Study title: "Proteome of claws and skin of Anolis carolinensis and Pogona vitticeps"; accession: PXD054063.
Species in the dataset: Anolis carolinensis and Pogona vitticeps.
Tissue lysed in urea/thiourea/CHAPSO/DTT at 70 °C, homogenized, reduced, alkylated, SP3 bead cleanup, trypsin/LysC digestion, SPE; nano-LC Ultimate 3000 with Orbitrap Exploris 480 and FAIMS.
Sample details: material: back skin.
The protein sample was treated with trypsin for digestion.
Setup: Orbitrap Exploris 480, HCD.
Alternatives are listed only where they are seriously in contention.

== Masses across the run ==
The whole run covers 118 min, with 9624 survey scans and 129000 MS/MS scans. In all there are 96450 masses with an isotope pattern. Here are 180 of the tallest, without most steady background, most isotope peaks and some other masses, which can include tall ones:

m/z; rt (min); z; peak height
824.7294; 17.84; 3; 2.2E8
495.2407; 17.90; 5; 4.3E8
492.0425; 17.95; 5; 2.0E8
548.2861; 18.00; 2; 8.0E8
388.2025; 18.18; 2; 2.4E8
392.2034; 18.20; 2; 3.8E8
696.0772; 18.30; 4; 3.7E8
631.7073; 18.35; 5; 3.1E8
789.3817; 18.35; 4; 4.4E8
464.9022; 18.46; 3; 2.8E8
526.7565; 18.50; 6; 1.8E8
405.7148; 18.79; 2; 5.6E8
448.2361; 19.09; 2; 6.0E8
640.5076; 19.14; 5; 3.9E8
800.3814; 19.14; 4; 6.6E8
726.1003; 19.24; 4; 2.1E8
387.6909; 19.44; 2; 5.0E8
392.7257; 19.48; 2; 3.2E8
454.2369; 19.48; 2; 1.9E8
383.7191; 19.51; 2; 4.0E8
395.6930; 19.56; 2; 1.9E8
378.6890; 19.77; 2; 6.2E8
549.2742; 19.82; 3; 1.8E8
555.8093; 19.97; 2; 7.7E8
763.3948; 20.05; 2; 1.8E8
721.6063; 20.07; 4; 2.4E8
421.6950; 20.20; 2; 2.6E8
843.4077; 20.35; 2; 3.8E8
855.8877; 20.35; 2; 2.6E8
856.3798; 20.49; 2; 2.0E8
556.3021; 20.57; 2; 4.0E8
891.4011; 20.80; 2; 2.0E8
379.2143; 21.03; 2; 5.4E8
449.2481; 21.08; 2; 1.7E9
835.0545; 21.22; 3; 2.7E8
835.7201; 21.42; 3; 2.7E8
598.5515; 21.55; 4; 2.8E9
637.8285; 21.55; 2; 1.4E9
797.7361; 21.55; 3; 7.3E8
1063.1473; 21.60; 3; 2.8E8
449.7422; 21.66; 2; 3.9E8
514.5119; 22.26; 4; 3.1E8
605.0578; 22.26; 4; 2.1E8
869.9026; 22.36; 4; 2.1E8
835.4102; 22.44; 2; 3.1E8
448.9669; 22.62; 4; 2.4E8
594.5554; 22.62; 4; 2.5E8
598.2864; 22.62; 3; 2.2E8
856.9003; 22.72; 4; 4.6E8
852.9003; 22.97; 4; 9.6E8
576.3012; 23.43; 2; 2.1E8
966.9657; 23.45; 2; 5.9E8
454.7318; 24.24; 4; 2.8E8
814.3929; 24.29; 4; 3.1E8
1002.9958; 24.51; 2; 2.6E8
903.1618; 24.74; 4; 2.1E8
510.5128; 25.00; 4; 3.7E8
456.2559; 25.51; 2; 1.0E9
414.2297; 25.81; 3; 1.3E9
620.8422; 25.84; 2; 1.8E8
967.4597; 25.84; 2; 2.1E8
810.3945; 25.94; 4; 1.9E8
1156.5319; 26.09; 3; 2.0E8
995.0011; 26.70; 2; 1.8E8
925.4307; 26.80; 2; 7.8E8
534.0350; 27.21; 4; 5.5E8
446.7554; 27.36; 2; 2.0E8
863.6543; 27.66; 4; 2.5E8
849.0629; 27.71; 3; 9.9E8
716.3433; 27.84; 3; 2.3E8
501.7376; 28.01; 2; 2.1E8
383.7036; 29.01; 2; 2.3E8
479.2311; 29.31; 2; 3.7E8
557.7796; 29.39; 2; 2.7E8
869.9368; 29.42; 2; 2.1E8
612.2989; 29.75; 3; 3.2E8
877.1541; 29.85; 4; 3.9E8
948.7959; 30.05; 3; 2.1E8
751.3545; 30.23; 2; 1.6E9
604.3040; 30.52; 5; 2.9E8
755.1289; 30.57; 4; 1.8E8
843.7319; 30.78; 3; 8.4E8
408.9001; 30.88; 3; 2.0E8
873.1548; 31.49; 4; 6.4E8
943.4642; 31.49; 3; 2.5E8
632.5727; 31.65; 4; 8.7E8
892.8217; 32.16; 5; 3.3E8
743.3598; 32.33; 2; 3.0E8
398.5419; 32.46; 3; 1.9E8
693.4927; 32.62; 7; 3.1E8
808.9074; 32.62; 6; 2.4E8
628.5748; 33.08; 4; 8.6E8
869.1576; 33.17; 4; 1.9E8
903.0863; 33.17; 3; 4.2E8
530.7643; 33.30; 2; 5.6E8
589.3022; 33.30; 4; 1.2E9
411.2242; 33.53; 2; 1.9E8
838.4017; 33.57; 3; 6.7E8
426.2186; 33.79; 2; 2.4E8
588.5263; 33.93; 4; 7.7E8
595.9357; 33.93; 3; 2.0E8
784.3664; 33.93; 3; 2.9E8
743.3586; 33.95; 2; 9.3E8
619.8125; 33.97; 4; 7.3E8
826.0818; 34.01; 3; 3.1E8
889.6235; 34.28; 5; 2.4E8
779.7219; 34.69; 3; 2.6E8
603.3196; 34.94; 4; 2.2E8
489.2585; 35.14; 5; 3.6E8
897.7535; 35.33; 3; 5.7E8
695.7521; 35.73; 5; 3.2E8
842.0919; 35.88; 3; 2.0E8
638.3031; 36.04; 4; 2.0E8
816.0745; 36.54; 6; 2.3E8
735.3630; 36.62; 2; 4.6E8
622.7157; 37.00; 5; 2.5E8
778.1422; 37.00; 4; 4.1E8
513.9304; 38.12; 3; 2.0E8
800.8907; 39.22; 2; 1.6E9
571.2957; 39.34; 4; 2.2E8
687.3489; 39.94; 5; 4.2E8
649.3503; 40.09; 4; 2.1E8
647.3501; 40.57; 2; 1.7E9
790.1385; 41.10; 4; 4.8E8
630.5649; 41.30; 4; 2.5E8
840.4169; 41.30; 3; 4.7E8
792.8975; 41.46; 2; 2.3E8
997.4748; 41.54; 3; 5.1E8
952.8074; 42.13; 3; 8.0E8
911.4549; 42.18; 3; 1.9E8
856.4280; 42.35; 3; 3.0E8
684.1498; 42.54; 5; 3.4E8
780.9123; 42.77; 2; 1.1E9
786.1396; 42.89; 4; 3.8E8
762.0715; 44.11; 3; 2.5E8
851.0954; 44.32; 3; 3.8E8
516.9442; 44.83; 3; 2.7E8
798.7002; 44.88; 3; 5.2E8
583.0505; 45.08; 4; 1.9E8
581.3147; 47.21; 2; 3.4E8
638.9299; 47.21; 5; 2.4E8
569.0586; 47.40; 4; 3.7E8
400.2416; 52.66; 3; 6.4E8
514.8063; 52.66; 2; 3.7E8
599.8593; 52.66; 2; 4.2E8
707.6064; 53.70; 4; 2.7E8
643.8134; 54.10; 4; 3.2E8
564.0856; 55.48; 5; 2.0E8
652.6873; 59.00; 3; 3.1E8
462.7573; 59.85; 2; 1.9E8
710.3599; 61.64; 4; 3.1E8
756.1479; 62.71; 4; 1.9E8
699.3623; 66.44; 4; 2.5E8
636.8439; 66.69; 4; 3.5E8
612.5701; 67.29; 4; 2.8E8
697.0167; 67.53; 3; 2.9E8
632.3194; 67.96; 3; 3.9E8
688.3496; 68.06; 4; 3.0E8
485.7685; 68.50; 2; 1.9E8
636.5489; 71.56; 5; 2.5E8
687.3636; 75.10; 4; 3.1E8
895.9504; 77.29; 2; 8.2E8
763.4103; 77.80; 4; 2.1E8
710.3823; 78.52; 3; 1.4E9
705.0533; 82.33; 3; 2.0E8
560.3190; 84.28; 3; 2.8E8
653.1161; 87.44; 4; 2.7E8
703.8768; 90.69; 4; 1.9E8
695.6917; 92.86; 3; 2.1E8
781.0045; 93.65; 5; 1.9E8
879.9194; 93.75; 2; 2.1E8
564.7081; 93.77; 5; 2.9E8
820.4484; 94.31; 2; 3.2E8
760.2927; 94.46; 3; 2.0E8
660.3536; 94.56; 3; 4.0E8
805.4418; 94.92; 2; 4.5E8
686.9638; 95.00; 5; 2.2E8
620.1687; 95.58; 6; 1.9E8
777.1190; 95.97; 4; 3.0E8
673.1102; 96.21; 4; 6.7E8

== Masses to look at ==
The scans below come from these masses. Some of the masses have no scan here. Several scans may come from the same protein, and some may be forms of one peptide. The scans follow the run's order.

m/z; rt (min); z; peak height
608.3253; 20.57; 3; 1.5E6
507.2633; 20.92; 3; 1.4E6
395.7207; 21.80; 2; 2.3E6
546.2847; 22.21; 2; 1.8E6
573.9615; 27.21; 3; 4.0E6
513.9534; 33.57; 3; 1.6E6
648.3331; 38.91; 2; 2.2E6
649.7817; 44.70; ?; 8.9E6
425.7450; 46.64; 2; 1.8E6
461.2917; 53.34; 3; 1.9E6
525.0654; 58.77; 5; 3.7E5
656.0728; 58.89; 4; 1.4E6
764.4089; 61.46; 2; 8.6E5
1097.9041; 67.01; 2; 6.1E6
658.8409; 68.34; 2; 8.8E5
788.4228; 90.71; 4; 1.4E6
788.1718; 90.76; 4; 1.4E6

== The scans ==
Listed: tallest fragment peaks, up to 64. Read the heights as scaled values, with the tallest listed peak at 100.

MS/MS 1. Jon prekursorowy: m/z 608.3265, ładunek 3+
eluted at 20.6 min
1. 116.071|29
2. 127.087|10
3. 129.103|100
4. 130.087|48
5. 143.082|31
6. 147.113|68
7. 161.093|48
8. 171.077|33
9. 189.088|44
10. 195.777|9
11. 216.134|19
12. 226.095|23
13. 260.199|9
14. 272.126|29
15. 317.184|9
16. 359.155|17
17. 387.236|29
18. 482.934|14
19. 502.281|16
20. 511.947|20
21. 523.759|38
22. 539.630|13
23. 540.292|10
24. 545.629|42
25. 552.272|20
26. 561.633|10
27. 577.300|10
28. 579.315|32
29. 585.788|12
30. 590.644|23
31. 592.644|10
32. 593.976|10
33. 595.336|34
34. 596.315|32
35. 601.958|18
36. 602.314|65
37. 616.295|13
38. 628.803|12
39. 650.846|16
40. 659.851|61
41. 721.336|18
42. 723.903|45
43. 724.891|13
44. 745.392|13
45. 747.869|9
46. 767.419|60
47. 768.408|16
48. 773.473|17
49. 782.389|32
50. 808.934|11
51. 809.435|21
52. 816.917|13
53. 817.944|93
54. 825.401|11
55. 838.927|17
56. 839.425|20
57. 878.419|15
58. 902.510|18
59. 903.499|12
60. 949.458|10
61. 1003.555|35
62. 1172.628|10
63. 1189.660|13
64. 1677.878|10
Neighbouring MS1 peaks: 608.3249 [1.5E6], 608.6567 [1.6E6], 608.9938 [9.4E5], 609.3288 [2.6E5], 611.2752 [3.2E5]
Peaks accounted for:
- 147.113: y1 +K
- 260.199: y2 +L
- 773.473: y7
- 387.236: y7^2
- 902.510: y8 +E
- 1003.555: y9 +T
- 502.281: y9^2
- 1189.660: y11 +SV
- 595.336: y11^2
- 659.851: y12^2 +E
- 723.903: y13^2 +K
- 767.419: y14^2 +S
- 511.947: y14^3
- 817.944: y15^2 +T
- 545.629: y15^3
- 579.315: y16^3 +T
- 189.088: b2 +ST
- 721.336: b7
- 782.389: b15^2
- 838.927: b16^2 +L
- 129.103: y1-18
- 130.087: y1-17
- 1172.628: y11-17
- 650.846: y12-18^2
- 808.934: y15-18^2
- 809.435: y15-17^2
- 171.077: b2-18
- 272.126: b3-18
- 359.155: b4-18
- 616.295: b6-18
- 161.093: a2
- 602.314: p-18^3
- 216.134: internal SK
- 317.184: internal TSK
- 839.425: b16^2 13C
Putative peptide: STTSKESVTEGQRATLK 0.99
From: Titin (TTN, A0ABM5EUM0)

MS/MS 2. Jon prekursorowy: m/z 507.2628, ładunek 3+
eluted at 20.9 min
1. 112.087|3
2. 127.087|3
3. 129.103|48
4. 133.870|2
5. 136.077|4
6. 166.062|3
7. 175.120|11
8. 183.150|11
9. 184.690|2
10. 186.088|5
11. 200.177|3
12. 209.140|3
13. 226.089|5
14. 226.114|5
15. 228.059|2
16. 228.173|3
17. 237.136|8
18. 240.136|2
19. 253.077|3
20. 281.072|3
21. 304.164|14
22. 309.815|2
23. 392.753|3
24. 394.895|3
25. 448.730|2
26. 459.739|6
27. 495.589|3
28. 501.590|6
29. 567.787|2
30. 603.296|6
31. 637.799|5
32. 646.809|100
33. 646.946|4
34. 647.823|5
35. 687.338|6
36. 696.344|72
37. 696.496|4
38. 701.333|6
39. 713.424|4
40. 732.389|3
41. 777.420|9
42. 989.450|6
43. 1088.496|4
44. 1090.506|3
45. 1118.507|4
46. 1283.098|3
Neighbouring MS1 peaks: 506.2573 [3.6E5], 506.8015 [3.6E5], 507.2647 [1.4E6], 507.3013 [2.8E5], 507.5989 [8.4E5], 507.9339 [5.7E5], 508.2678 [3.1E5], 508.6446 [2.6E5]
Peaks accounted for:
- 175.120: y1 +R
- 304.164: y2 +E
- 459.739: y7^2
- 603.296: y10^2 +ASE
- 646.809: y11^2 +S
- 696.344: y12^2 +V
- 228.173: b2 +KV
- 637.799: y11-18^2
- 687.338: y12-18^2
- 200.177: a2
- 501.590: p-17^3
- 112.087: immonium R-17
Putative peptide: KVSASEERSLEER 0.99
From: Titin (TTN, A0ABM5EUM0)

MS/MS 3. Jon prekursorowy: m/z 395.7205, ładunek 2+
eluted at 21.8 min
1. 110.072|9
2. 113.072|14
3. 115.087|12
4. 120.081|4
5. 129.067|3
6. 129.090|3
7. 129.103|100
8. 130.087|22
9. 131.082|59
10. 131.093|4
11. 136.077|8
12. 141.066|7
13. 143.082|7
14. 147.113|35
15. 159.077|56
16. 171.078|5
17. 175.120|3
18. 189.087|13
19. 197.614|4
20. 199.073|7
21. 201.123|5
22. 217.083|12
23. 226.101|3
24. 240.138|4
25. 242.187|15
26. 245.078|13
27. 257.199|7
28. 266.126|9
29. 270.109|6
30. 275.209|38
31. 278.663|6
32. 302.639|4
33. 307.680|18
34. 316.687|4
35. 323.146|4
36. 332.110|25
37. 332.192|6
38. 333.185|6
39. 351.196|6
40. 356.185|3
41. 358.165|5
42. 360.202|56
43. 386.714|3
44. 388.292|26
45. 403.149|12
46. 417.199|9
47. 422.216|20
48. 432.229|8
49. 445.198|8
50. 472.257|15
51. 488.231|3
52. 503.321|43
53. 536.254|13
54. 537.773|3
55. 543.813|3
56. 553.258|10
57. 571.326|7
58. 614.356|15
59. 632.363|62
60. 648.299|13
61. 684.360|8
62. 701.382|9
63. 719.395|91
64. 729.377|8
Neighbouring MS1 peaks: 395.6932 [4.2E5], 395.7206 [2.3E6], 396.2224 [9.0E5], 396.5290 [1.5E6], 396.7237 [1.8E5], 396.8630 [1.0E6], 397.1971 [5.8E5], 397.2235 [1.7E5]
Peaks accounted for:
- 147.113: y1 +K
- 275.209: y2 +K
- 388.292: y3 +I
- 503.321: y4 +D
- 632.363: y5 +E
- 316.687: y5^2
- 719.395: y6 +S
- 360.202: y6^2
- 159.077: b2 +AS
- 403.149: b4 +ED
- 129.103: y1-18
- 130.087: y1-17
- 257.199: y2-18
- 614.356: y5-18
- 307.680: y5-18^2
- 701.382: y6-18
- 351.196: y6-18^2
- 141.066: b2-18
- 270.109: b3-18
- 131.082: a2
- 386.714: p-18^2
- 189.087: internal SE-28
- 199.073: internal SE-18
- 217.083: internal SE
- 242.187: internal IK
- 245.078: internal ED
- 332.110: internal SED
- 358.165: internal EDI
Putative peptide: ASEDIKK 0.99
From: Titin (TTN, A0ABM5EUM0)

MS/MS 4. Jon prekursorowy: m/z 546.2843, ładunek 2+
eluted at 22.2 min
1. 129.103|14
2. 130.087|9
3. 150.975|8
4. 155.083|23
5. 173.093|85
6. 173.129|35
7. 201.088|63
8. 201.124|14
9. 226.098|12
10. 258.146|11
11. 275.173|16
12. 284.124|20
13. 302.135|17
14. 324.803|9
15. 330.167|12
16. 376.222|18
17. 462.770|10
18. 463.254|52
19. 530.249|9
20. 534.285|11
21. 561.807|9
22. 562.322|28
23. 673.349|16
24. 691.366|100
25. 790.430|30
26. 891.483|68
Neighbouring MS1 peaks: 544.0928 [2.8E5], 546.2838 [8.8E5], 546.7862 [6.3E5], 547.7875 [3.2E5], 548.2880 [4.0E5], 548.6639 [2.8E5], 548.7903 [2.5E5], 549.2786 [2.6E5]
Peaks accounted for:
- 275.173: y2 +QK
- 376.222: y3 +T
- 463.254: y4 +S
- 562.322: y5 +V
- 691.366: y6 +E
- 790.430: y7 +V
- 891.483: y8 +T
- 201.088: b2 +AE
- 302.135: b3 +T
- 530.249: b5 +VE
- 129.103: y1-18
- 130.087: y1-17
- 258.146: y2-17
- 673.349: y6-18
- 284.124: b3-18
- 173.093: a2
- 173.129: internal TV-28
- 201.124: internal TV
- 330.167: internal ETV
Putative peptide: AETVEVSTQK 0.99
From: Titin (TTN, A0ABM5EUM0)

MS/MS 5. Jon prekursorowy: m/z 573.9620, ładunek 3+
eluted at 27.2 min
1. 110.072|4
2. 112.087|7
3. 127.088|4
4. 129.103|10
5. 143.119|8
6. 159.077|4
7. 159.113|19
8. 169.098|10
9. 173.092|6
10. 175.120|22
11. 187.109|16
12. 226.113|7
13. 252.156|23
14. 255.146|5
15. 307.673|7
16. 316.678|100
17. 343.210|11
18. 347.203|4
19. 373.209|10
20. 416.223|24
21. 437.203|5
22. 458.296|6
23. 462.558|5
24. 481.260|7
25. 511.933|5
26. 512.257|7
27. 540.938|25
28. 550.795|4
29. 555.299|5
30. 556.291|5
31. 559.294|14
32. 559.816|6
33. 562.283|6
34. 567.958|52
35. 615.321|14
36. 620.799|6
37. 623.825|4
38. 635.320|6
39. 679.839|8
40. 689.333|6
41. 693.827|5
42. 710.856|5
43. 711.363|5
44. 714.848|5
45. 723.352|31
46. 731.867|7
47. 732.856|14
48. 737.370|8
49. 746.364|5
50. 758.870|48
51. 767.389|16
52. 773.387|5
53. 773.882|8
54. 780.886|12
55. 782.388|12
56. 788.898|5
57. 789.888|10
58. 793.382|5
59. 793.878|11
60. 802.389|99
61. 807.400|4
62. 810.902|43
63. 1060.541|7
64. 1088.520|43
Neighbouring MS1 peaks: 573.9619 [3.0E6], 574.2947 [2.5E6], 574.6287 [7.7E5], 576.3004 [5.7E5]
Peaks accounted for:
- 175.120: y1 +R
- 347.203: y3 +AT
- 252.156: y4^2 +R
- 316.678: y5^2 +E
- 481.260: y8^2 +SLE
- 623.825: y10^2 +ER
- 731.867: y12^2 +SE
- 767.389: y13^2 +A
- 810.902: y14^2 +S
- 540.938: y14^3
- 187.109: b2 +VS
- 1088.520: b10
- 773.387: b14^2
- 615.321: y5-17
- 307.673: y5-18^2
- 550.795: y9-17^2
- 679.839: y11-17^2
- 723.352: y12-17^2
- 758.870: y13-17^2
- 802.389: y14-17^2
- 169.098: b2-18
- 159.113: a2
- 567.958: p-18^3
- 159.077: internal SA
- 173.092: internal AT
- 112.087: immonium R-17
- 773.882: b14^2 13C
Putative peptide: VSASEERSLEERATR 0.99
From: Titin (TTN, A0ABM5EUM0)

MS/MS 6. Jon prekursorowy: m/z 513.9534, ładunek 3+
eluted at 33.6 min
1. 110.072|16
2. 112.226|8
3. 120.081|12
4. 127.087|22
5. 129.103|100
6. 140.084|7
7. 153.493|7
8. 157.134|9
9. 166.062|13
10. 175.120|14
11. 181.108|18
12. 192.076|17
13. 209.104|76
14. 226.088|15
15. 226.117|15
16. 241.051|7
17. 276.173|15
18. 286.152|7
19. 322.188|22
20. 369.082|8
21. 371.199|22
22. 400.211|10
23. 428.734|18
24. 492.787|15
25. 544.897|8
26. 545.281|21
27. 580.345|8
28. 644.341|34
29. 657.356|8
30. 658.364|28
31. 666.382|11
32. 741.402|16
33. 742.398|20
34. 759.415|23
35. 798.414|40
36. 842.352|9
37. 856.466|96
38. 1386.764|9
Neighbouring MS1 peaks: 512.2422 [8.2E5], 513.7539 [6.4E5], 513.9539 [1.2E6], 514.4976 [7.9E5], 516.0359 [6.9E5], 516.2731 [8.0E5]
Peaks accounted for:
- 175.120: y1 +R
- 545.281: y4 +NQQ
- 658.364: y5 +I
- 759.415: y6 +T
- 856.466: y7 +P
- 428.734: y7^2
- 492.787: y8^2 +K
- 666.382: y11^2 +ISF
- 209.104: b2 +AH
- 322.188: b3 +I
- 286.152: y2-17
- 741.402: y6-18
- 371.199: y6-18^2
- 181.108: a2
- 276.173: internal FK
- 110.072: immonium H
- 120.081: immonium F
Putative peptide: AHISFKPTINQQR 0.99
From: Inter-alpha-trypsin inhibitor heavy chain H4 isoform X1 (LOC110080619, A0A6J0TUT8)

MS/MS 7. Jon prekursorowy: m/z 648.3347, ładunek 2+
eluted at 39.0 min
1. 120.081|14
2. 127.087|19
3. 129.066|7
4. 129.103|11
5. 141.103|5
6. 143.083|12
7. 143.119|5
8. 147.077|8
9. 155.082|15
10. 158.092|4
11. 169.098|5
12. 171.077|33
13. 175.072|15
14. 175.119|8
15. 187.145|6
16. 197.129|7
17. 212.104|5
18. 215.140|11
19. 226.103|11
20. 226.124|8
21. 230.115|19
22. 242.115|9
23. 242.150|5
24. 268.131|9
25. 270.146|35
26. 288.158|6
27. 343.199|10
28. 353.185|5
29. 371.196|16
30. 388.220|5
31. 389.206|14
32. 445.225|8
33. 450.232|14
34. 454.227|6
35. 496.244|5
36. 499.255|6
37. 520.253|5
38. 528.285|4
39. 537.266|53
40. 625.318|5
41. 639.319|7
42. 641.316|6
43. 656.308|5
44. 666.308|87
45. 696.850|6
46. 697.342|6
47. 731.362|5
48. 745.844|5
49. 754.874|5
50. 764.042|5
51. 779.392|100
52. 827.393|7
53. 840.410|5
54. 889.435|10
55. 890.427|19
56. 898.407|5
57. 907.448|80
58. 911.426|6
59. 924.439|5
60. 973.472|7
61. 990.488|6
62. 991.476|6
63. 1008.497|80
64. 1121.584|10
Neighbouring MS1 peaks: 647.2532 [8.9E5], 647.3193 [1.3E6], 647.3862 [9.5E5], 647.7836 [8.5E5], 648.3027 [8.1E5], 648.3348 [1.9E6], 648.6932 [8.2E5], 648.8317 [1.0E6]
Peaks accounted for:
- 175.119: y1 +R
- 450.232: y4 +STS
- 537.266: y5 +S
- 666.308: y6 +E
- 779.392: y7 +L
- 907.448: y8 +Q
- 454.227: y8^2
- 1008.497: y9 +T
- 1121.584: y10 +L
- 175.072: b2 +SS
- 288.158: b3 +L
- 389.206: b4 +T
- 158.092: y1-17
- 889.435: y8-18
- 890.427: y8-17
- 445.225: y8-18^2
- 990.488: y9-18
- 991.476: y9-17
- 496.244: y9-17^2
- 270.146: b3-18
- 371.196: b4-18
- 499.255: b5-18
- 147.077: a2
- 639.319: p-18^2
- 187.145: internal LT-28
- 197.129: internal LT-18
- 212.104: internal TQ-18
- 215.140: internal LT
- 230.115: internal TQ
- 242.150: internal QL
- 343.199: internal LTQ
Putative peptide: SSLTQLESSTSR 0.90
From: Titin (TTN, A0ABM5EUM0)

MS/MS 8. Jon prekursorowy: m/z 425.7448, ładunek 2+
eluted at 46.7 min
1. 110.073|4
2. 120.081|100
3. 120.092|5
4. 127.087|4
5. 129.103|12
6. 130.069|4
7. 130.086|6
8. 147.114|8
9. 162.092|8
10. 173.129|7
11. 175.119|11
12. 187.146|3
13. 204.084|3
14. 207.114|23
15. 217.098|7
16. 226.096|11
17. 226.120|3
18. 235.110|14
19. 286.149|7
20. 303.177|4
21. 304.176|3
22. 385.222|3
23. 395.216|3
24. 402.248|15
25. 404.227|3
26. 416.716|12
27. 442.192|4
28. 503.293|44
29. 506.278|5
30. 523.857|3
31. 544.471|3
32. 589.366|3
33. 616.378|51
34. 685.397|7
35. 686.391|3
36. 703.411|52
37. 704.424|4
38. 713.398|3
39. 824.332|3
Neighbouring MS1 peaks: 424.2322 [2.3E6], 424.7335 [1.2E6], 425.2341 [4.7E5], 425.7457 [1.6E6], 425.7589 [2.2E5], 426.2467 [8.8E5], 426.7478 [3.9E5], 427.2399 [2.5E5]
Peaks accounted for:
- 175.119: y1 +R
- 303.177: y2 +Q
- 402.248: y3 +V
- 503.293: y4 +T
- 616.378: y5 +L
- 703.411: y6 +S
- 235.110: b2 +FS
- 286.149: y2-17
- 385.222: y3-17
- 685.397: y6-18
- 686.391: y6-17
- 217.098: b2-18
- 207.114: a2
- 120.081: immonium F
Putative peptide: FSLTVQR 0.98
From: Titin (TTN, A0ABM5EUM0)

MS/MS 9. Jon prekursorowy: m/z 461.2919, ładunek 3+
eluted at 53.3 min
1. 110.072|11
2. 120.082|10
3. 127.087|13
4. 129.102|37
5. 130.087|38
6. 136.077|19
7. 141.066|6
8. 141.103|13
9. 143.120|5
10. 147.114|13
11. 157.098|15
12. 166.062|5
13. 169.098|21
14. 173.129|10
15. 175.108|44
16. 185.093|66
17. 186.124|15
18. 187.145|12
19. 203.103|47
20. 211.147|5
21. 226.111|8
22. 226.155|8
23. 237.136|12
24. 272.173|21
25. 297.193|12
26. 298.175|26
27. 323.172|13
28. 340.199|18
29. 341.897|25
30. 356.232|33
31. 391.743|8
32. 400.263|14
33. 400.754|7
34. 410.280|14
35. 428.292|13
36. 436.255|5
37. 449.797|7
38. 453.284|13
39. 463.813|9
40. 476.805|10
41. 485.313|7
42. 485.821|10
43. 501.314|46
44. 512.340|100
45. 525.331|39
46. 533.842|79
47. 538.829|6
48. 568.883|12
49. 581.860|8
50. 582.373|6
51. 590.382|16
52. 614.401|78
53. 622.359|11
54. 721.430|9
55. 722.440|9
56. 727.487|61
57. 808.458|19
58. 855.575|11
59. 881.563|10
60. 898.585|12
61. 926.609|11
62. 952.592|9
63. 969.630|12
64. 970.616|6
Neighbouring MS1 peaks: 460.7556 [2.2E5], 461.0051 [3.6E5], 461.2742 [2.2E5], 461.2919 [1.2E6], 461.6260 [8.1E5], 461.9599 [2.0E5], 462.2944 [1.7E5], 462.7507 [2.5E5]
Peaks accounted for:
- 272.173: y2 +PR
- 400.263: y3 +K
- 501.314: y4 +T
- 614.401: y5 +L
- 727.487: y6 +I
- 898.585: y7 +K(+43.01)
- 449.797: y7^2
- 969.630: y8 +A
- 485.313: y8^2
- 533.842: y9^2 +P
- 356.232: y9^3
- 590.382: y10^2 +L
- 203.103: b2 +TT
- 881.563: y7-17
- 952.592: y8-17
- 476.805: y8-17^2
- 525.331: y9-17^2
- 185.093: b2-18
- 298.175: b3-18
- 175.108: a2
- 141.103: internal PA-28
- 169.098: internal PA
- 211.147: internal LP
- 226.155: internal KP
- 340.199: internal PAK(+43.01)
- 453.284: internal LPAK(+43.01)
Putative peptide: TTLPAK(+43.01)ILTKPR 0.90
From: Titin (TTN, A0ABM5EUM0)

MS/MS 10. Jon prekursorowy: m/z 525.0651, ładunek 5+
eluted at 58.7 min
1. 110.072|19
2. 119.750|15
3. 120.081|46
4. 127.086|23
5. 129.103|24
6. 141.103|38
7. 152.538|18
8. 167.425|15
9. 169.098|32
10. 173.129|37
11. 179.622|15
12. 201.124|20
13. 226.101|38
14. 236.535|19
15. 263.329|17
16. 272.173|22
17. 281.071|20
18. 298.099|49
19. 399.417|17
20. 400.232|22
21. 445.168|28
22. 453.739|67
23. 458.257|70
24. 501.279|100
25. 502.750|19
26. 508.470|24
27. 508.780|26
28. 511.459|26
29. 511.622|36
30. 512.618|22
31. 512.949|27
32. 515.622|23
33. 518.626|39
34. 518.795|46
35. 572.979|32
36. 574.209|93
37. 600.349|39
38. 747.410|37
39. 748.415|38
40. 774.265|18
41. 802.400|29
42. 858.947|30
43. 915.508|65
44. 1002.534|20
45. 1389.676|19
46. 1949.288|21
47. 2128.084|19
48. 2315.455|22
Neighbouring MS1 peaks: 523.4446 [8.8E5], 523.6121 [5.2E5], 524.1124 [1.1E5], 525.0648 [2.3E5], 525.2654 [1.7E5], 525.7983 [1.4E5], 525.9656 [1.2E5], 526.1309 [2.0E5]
Peaks accounted for:
- 272.173: y2 +PR
- 400.232: y3 +Q
- 501.279: y4 +T
- 600.349: y5 +V
- 747.410: y6 +F
- 915.508: y8 +PA
- 458.257: y8^2
- 572.979: y15^3
- 298.099: b2 +C(+57.02)H
- 445.168: b3 +F
- 574.209: b4 +E
- 774.265: b6-18
- 141.103: internal PA-28
- 169.098: internal PA
- 173.129: internal SI-28
- 201.124: internal SI
- 110.072: immonium H
- 120.081: immonium F
Putative peptide: C(+57.02)HFEMSISEDRSKVPAFVTQPR 0.90
From: Titin (TTN, A0ABM5EUM0)

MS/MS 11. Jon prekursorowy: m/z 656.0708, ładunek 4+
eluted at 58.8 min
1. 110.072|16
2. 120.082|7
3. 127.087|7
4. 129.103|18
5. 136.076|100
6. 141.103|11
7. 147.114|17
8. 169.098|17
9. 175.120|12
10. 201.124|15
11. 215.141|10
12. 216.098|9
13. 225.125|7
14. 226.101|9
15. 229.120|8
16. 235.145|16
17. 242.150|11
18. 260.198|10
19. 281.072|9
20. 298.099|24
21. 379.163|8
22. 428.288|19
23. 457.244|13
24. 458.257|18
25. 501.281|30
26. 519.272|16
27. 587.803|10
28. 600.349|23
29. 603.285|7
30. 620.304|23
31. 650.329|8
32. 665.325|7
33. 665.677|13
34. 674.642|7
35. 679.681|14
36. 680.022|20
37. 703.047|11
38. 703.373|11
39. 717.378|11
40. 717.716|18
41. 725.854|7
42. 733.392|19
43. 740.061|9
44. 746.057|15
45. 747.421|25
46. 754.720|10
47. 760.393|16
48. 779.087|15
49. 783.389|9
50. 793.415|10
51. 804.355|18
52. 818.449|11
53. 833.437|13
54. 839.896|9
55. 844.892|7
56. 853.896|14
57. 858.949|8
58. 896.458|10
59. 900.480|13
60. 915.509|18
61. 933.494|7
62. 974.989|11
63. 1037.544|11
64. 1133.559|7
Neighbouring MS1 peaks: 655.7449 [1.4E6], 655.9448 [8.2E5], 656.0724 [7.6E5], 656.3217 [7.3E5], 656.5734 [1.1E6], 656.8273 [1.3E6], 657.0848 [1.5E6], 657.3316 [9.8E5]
The same neutral mass as scan 10, in a different charge state and at about the same time. The peaks in common include that scan's b2, y4, y5, y6, y8 and y8^2.
Peaks accounted for:
- 175.120: y1 +R
- 501.281: y4 +TQP
- 600.349: y5 +V
- 747.421: y6 +F
- 818.449: y7 +A
- 915.509: y8 +P
- 458.257: y8^2
- 858.949: y15^2
- 298.099: b2 +C(+57.02)H
- 804.355: b13^2
- 853.896: b14^2 +V
- 674.642: b17^3 +PAF
- 844.892: b14-18^2
- 110.072: immonium H
- 120.082: immonium F
Putative peptide: C(+57.02)HFEMSISEDRSKVPAFVTQPR 0.90
From: Titin (TTN, A0ABM5EUM0)

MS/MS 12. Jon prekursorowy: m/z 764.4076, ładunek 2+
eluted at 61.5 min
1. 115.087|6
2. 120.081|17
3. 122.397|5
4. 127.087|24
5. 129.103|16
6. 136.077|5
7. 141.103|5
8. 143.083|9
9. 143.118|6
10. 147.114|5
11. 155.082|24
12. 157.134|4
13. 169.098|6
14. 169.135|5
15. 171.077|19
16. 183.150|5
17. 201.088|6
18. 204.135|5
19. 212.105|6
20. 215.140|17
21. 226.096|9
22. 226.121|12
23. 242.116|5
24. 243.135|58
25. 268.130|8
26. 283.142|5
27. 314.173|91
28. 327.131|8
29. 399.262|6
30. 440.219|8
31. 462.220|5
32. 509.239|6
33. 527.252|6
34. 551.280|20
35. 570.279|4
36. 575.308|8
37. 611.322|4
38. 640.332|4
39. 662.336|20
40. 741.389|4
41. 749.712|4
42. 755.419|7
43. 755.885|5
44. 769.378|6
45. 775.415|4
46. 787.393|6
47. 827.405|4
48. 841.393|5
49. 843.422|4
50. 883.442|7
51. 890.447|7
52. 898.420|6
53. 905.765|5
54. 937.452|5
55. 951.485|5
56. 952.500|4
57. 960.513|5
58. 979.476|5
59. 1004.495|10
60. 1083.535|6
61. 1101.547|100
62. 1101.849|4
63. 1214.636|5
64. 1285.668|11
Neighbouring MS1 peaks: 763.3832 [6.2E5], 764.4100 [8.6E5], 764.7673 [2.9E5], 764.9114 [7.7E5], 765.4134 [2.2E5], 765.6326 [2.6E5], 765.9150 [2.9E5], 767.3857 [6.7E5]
Peaks accounted for:
- 147.114: y1 +K
- 204.135: y2 +G
- 462.220: y4 +EE
- 575.308: y5 +I
- 662.336: y6 +S
- 775.415: y7 +I
- 890.447: y8 +D
- 1004.495: y9 +N
- 1101.547: y10 +P
- 551.280: y10^2
- 1214.636: y11 +L
- 1285.668: y12 +A
- 243.135: b2 +IE
- 314.173: b3 +A
- 129.103: y1-18
- 1083.535: y10-18
- 215.140: a2
- 755.885: p-17^2
- 201.088: internal EA
- 212.105: internal PN
- 327.131: internal PND
- 440.219: internal LPND
- 527.252: internal PNDIS
- 640.332: internal PNDISI
Putative peptide: IEALPNDISIEEGK 0.90
From: Titin (TTN, A0ABM5EUM0)

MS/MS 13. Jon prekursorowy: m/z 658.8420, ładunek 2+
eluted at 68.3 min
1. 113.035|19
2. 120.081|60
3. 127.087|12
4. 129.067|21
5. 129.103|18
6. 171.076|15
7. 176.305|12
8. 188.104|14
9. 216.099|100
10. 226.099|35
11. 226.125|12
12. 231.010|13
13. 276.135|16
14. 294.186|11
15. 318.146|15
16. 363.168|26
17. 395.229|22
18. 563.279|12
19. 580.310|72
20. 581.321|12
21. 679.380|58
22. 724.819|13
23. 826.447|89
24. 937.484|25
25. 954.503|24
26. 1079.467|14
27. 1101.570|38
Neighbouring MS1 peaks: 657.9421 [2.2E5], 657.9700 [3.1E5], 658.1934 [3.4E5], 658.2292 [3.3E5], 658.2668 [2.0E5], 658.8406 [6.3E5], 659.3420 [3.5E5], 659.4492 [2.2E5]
Peaks accounted for:
- 294.186: y2 +FK
- 395.229: y3 +T
- 580.310: y5 +GQ
- 679.380: y6 +V
- 826.447: y7 +F
- 954.503: y8 +Q
- 1101.570: y9 +F
- 216.099: b2 +TN
- 363.168: b3 +F
- 129.103: y1-18
- 563.279: y5-17
- 937.484: y8-17
- 188.104: a2
- 276.135: internal FQ
- 120.081: immonium F
Putative peptide: TNFQFVGQTFK 0.99
From: Titin (TTN, A0ABM5EUM0)

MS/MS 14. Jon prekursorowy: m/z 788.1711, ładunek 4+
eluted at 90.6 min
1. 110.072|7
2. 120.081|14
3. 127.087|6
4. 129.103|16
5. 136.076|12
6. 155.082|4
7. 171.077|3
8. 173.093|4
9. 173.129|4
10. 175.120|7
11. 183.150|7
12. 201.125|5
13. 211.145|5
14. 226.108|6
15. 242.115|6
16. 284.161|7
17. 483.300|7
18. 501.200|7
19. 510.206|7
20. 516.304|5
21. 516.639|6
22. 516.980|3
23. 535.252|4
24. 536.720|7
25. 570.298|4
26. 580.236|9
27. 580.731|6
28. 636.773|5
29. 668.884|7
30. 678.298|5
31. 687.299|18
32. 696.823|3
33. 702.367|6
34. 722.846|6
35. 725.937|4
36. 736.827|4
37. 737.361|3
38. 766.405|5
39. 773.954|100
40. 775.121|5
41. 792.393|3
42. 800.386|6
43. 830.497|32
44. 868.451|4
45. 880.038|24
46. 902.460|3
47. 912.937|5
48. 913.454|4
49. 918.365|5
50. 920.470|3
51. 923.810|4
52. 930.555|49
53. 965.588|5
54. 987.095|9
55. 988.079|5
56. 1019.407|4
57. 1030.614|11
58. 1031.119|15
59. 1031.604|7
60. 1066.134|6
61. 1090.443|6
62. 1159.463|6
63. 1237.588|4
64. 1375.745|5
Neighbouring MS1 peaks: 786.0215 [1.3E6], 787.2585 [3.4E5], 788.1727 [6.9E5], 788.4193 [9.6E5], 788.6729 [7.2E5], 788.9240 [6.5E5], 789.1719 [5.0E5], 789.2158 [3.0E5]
Peaks accounted for:
- 175.120: y1 +R
- 965.588: y8
- 483.300: y8^2
- 668.884: y11^2 +IEE
- 773.954: y13^2 +PL
- 516.304: y13^3
- 830.497: y14^2 +L
- 880.038: y15^2 +V
- 930.555: y16^2 +T
- 987.095: y17^2 +L
- 1030.614: y18^2 +S
- 1066.134: y19^2 +A
- 1019.407: b9
- 510.206: b9^2
- 1090.443: b10 +A
- 501.200: b9-18^2
- 536.720: b10-18^2
- 1159.463: b11-18
- 580.236: b11-18^2
- 580.731: b11-17^2
- 636.773: b12-18^2
- 687.299: b13-18^2
- 155.082: internal AT-18
- 173.093: internal AT
- 173.129: internal SL-28
- 183.150: internal LP-28
- 201.125: internal SL
- 211.145: internal LP
- 110.072: immonium H
- 136.076: immonium Y
- 516.639: y13^3 13C
- 1031.119: y18^2 13C
Putative peptide: NYHGQC(+57.02)SATASLTVLPLIEEPPREVVLR 0.90
From: Titin (TTN, A0ABM5EUM0)

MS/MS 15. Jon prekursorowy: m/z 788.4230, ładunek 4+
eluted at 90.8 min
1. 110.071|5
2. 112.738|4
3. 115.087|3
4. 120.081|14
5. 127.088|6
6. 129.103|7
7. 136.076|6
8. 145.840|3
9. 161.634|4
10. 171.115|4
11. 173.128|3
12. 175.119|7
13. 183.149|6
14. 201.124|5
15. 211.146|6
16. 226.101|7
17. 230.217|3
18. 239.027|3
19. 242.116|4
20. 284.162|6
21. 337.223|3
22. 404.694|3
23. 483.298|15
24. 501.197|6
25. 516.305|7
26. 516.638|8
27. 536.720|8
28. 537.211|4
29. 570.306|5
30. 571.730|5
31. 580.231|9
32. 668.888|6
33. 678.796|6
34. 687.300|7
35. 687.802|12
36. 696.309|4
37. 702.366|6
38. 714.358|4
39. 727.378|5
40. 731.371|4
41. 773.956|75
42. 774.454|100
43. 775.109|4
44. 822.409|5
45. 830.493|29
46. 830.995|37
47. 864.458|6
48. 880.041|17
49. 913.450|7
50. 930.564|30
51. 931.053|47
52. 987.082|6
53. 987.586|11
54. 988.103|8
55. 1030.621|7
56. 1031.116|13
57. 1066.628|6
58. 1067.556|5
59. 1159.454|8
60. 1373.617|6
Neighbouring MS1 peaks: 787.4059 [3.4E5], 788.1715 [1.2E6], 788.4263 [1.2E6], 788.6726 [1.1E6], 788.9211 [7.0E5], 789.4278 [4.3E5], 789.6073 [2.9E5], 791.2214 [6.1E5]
Peaks accounted for:
- 175.119: y1 +R
- 483.298: y8^2
- 668.888: y11^2 +IEE
- 773.956: y13^2 +PL
- 516.305: y13^3
- 830.493: y14^2 +L
- 880.041: y15^2 +V
- 930.564: y16^2 +T
- 987.082: y17^2 +L
- 1030.621: y18^2 +S
- 696.309: b13^2
- 501.197: b9-18^2
- 536.720: b10-18^2
- 537.211: b10-17^2
- 1159.454: b11-18
- 580.231: b11-18^2
- 1373.617: b13-18
- 687.300: b13-18^2
- 687.802: b13-17^2
- 173.128: internal SL-28
- 183.149: internal LP-28
- 201.124: internal SL
- 211.146: internal LP
- 110.071: immonium H
- 136.076: immonium Y
- 516.638: y13^3 13C
- 774.454: y13^2 13C
- 830.995: y14^2 13C
- 987.586: y17^2 13C
- 1031.116: y18^2 13C
Putative peptide: NYHGQC(+57.02)SATASLTVLPLIEEPPREVVLR via the M+1 peak 0.90
From: Titin (TTN, A0ABM5EUM0)

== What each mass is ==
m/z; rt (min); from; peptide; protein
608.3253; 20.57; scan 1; STTSKESVTEGQRATLK; TTN
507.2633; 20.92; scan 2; KVSASEERSLEER; TTN
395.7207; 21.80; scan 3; ASEDIKK; TTN
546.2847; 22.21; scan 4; AETVEVSTQK; TTN
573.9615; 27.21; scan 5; VSASEERSLEERATR; TTN
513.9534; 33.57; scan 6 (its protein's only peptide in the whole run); AHISFKPTINQQR; Inter-alpha-trypsin inhibitor heavy chain H4 isoform X1 (A0A6J0TUT8) (rests on one peptide)
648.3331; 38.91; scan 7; SSLTQLESSTSR; TTN
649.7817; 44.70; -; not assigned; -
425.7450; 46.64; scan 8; FSLTVQR; TTN
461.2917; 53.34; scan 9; TTLPAK(+43.01)ILTKPR; TTN
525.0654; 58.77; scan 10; C(+57.02)HFEMSISEDRSKVPAFVTQPR; TTN
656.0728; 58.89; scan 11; C(+57.02)HFEMSISEDRSKVPAFVTQPR; TTN
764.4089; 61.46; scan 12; IEALPNDISIEEGK; TTN
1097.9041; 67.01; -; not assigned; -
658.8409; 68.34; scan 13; TNFQFVGQTFK; TTN
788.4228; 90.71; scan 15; NYHGQC(+57.02)SATASLTVLPLIEEPPREVVLR via the M+1 peak; TTN
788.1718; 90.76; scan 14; NYHGQC(+57.02)SATASLTVLPLIEEPPREVVLR; TTN

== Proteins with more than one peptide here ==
- Scans 1, 2, 3, 4, 5, 7, 8, 9, 10, 11, 12, 13, 14 and 15: 12 peptides of Titin (TTN, A0ABM5EUM0). These scans cover residues 34610-34625, 34630-34641, 34719-34725, 34876-34886, 34901-34910, 34932-34938, 34945-34961, 35022-35043, 35112-35139, 35203-35214 and 35227-35240 of its 35318 residues.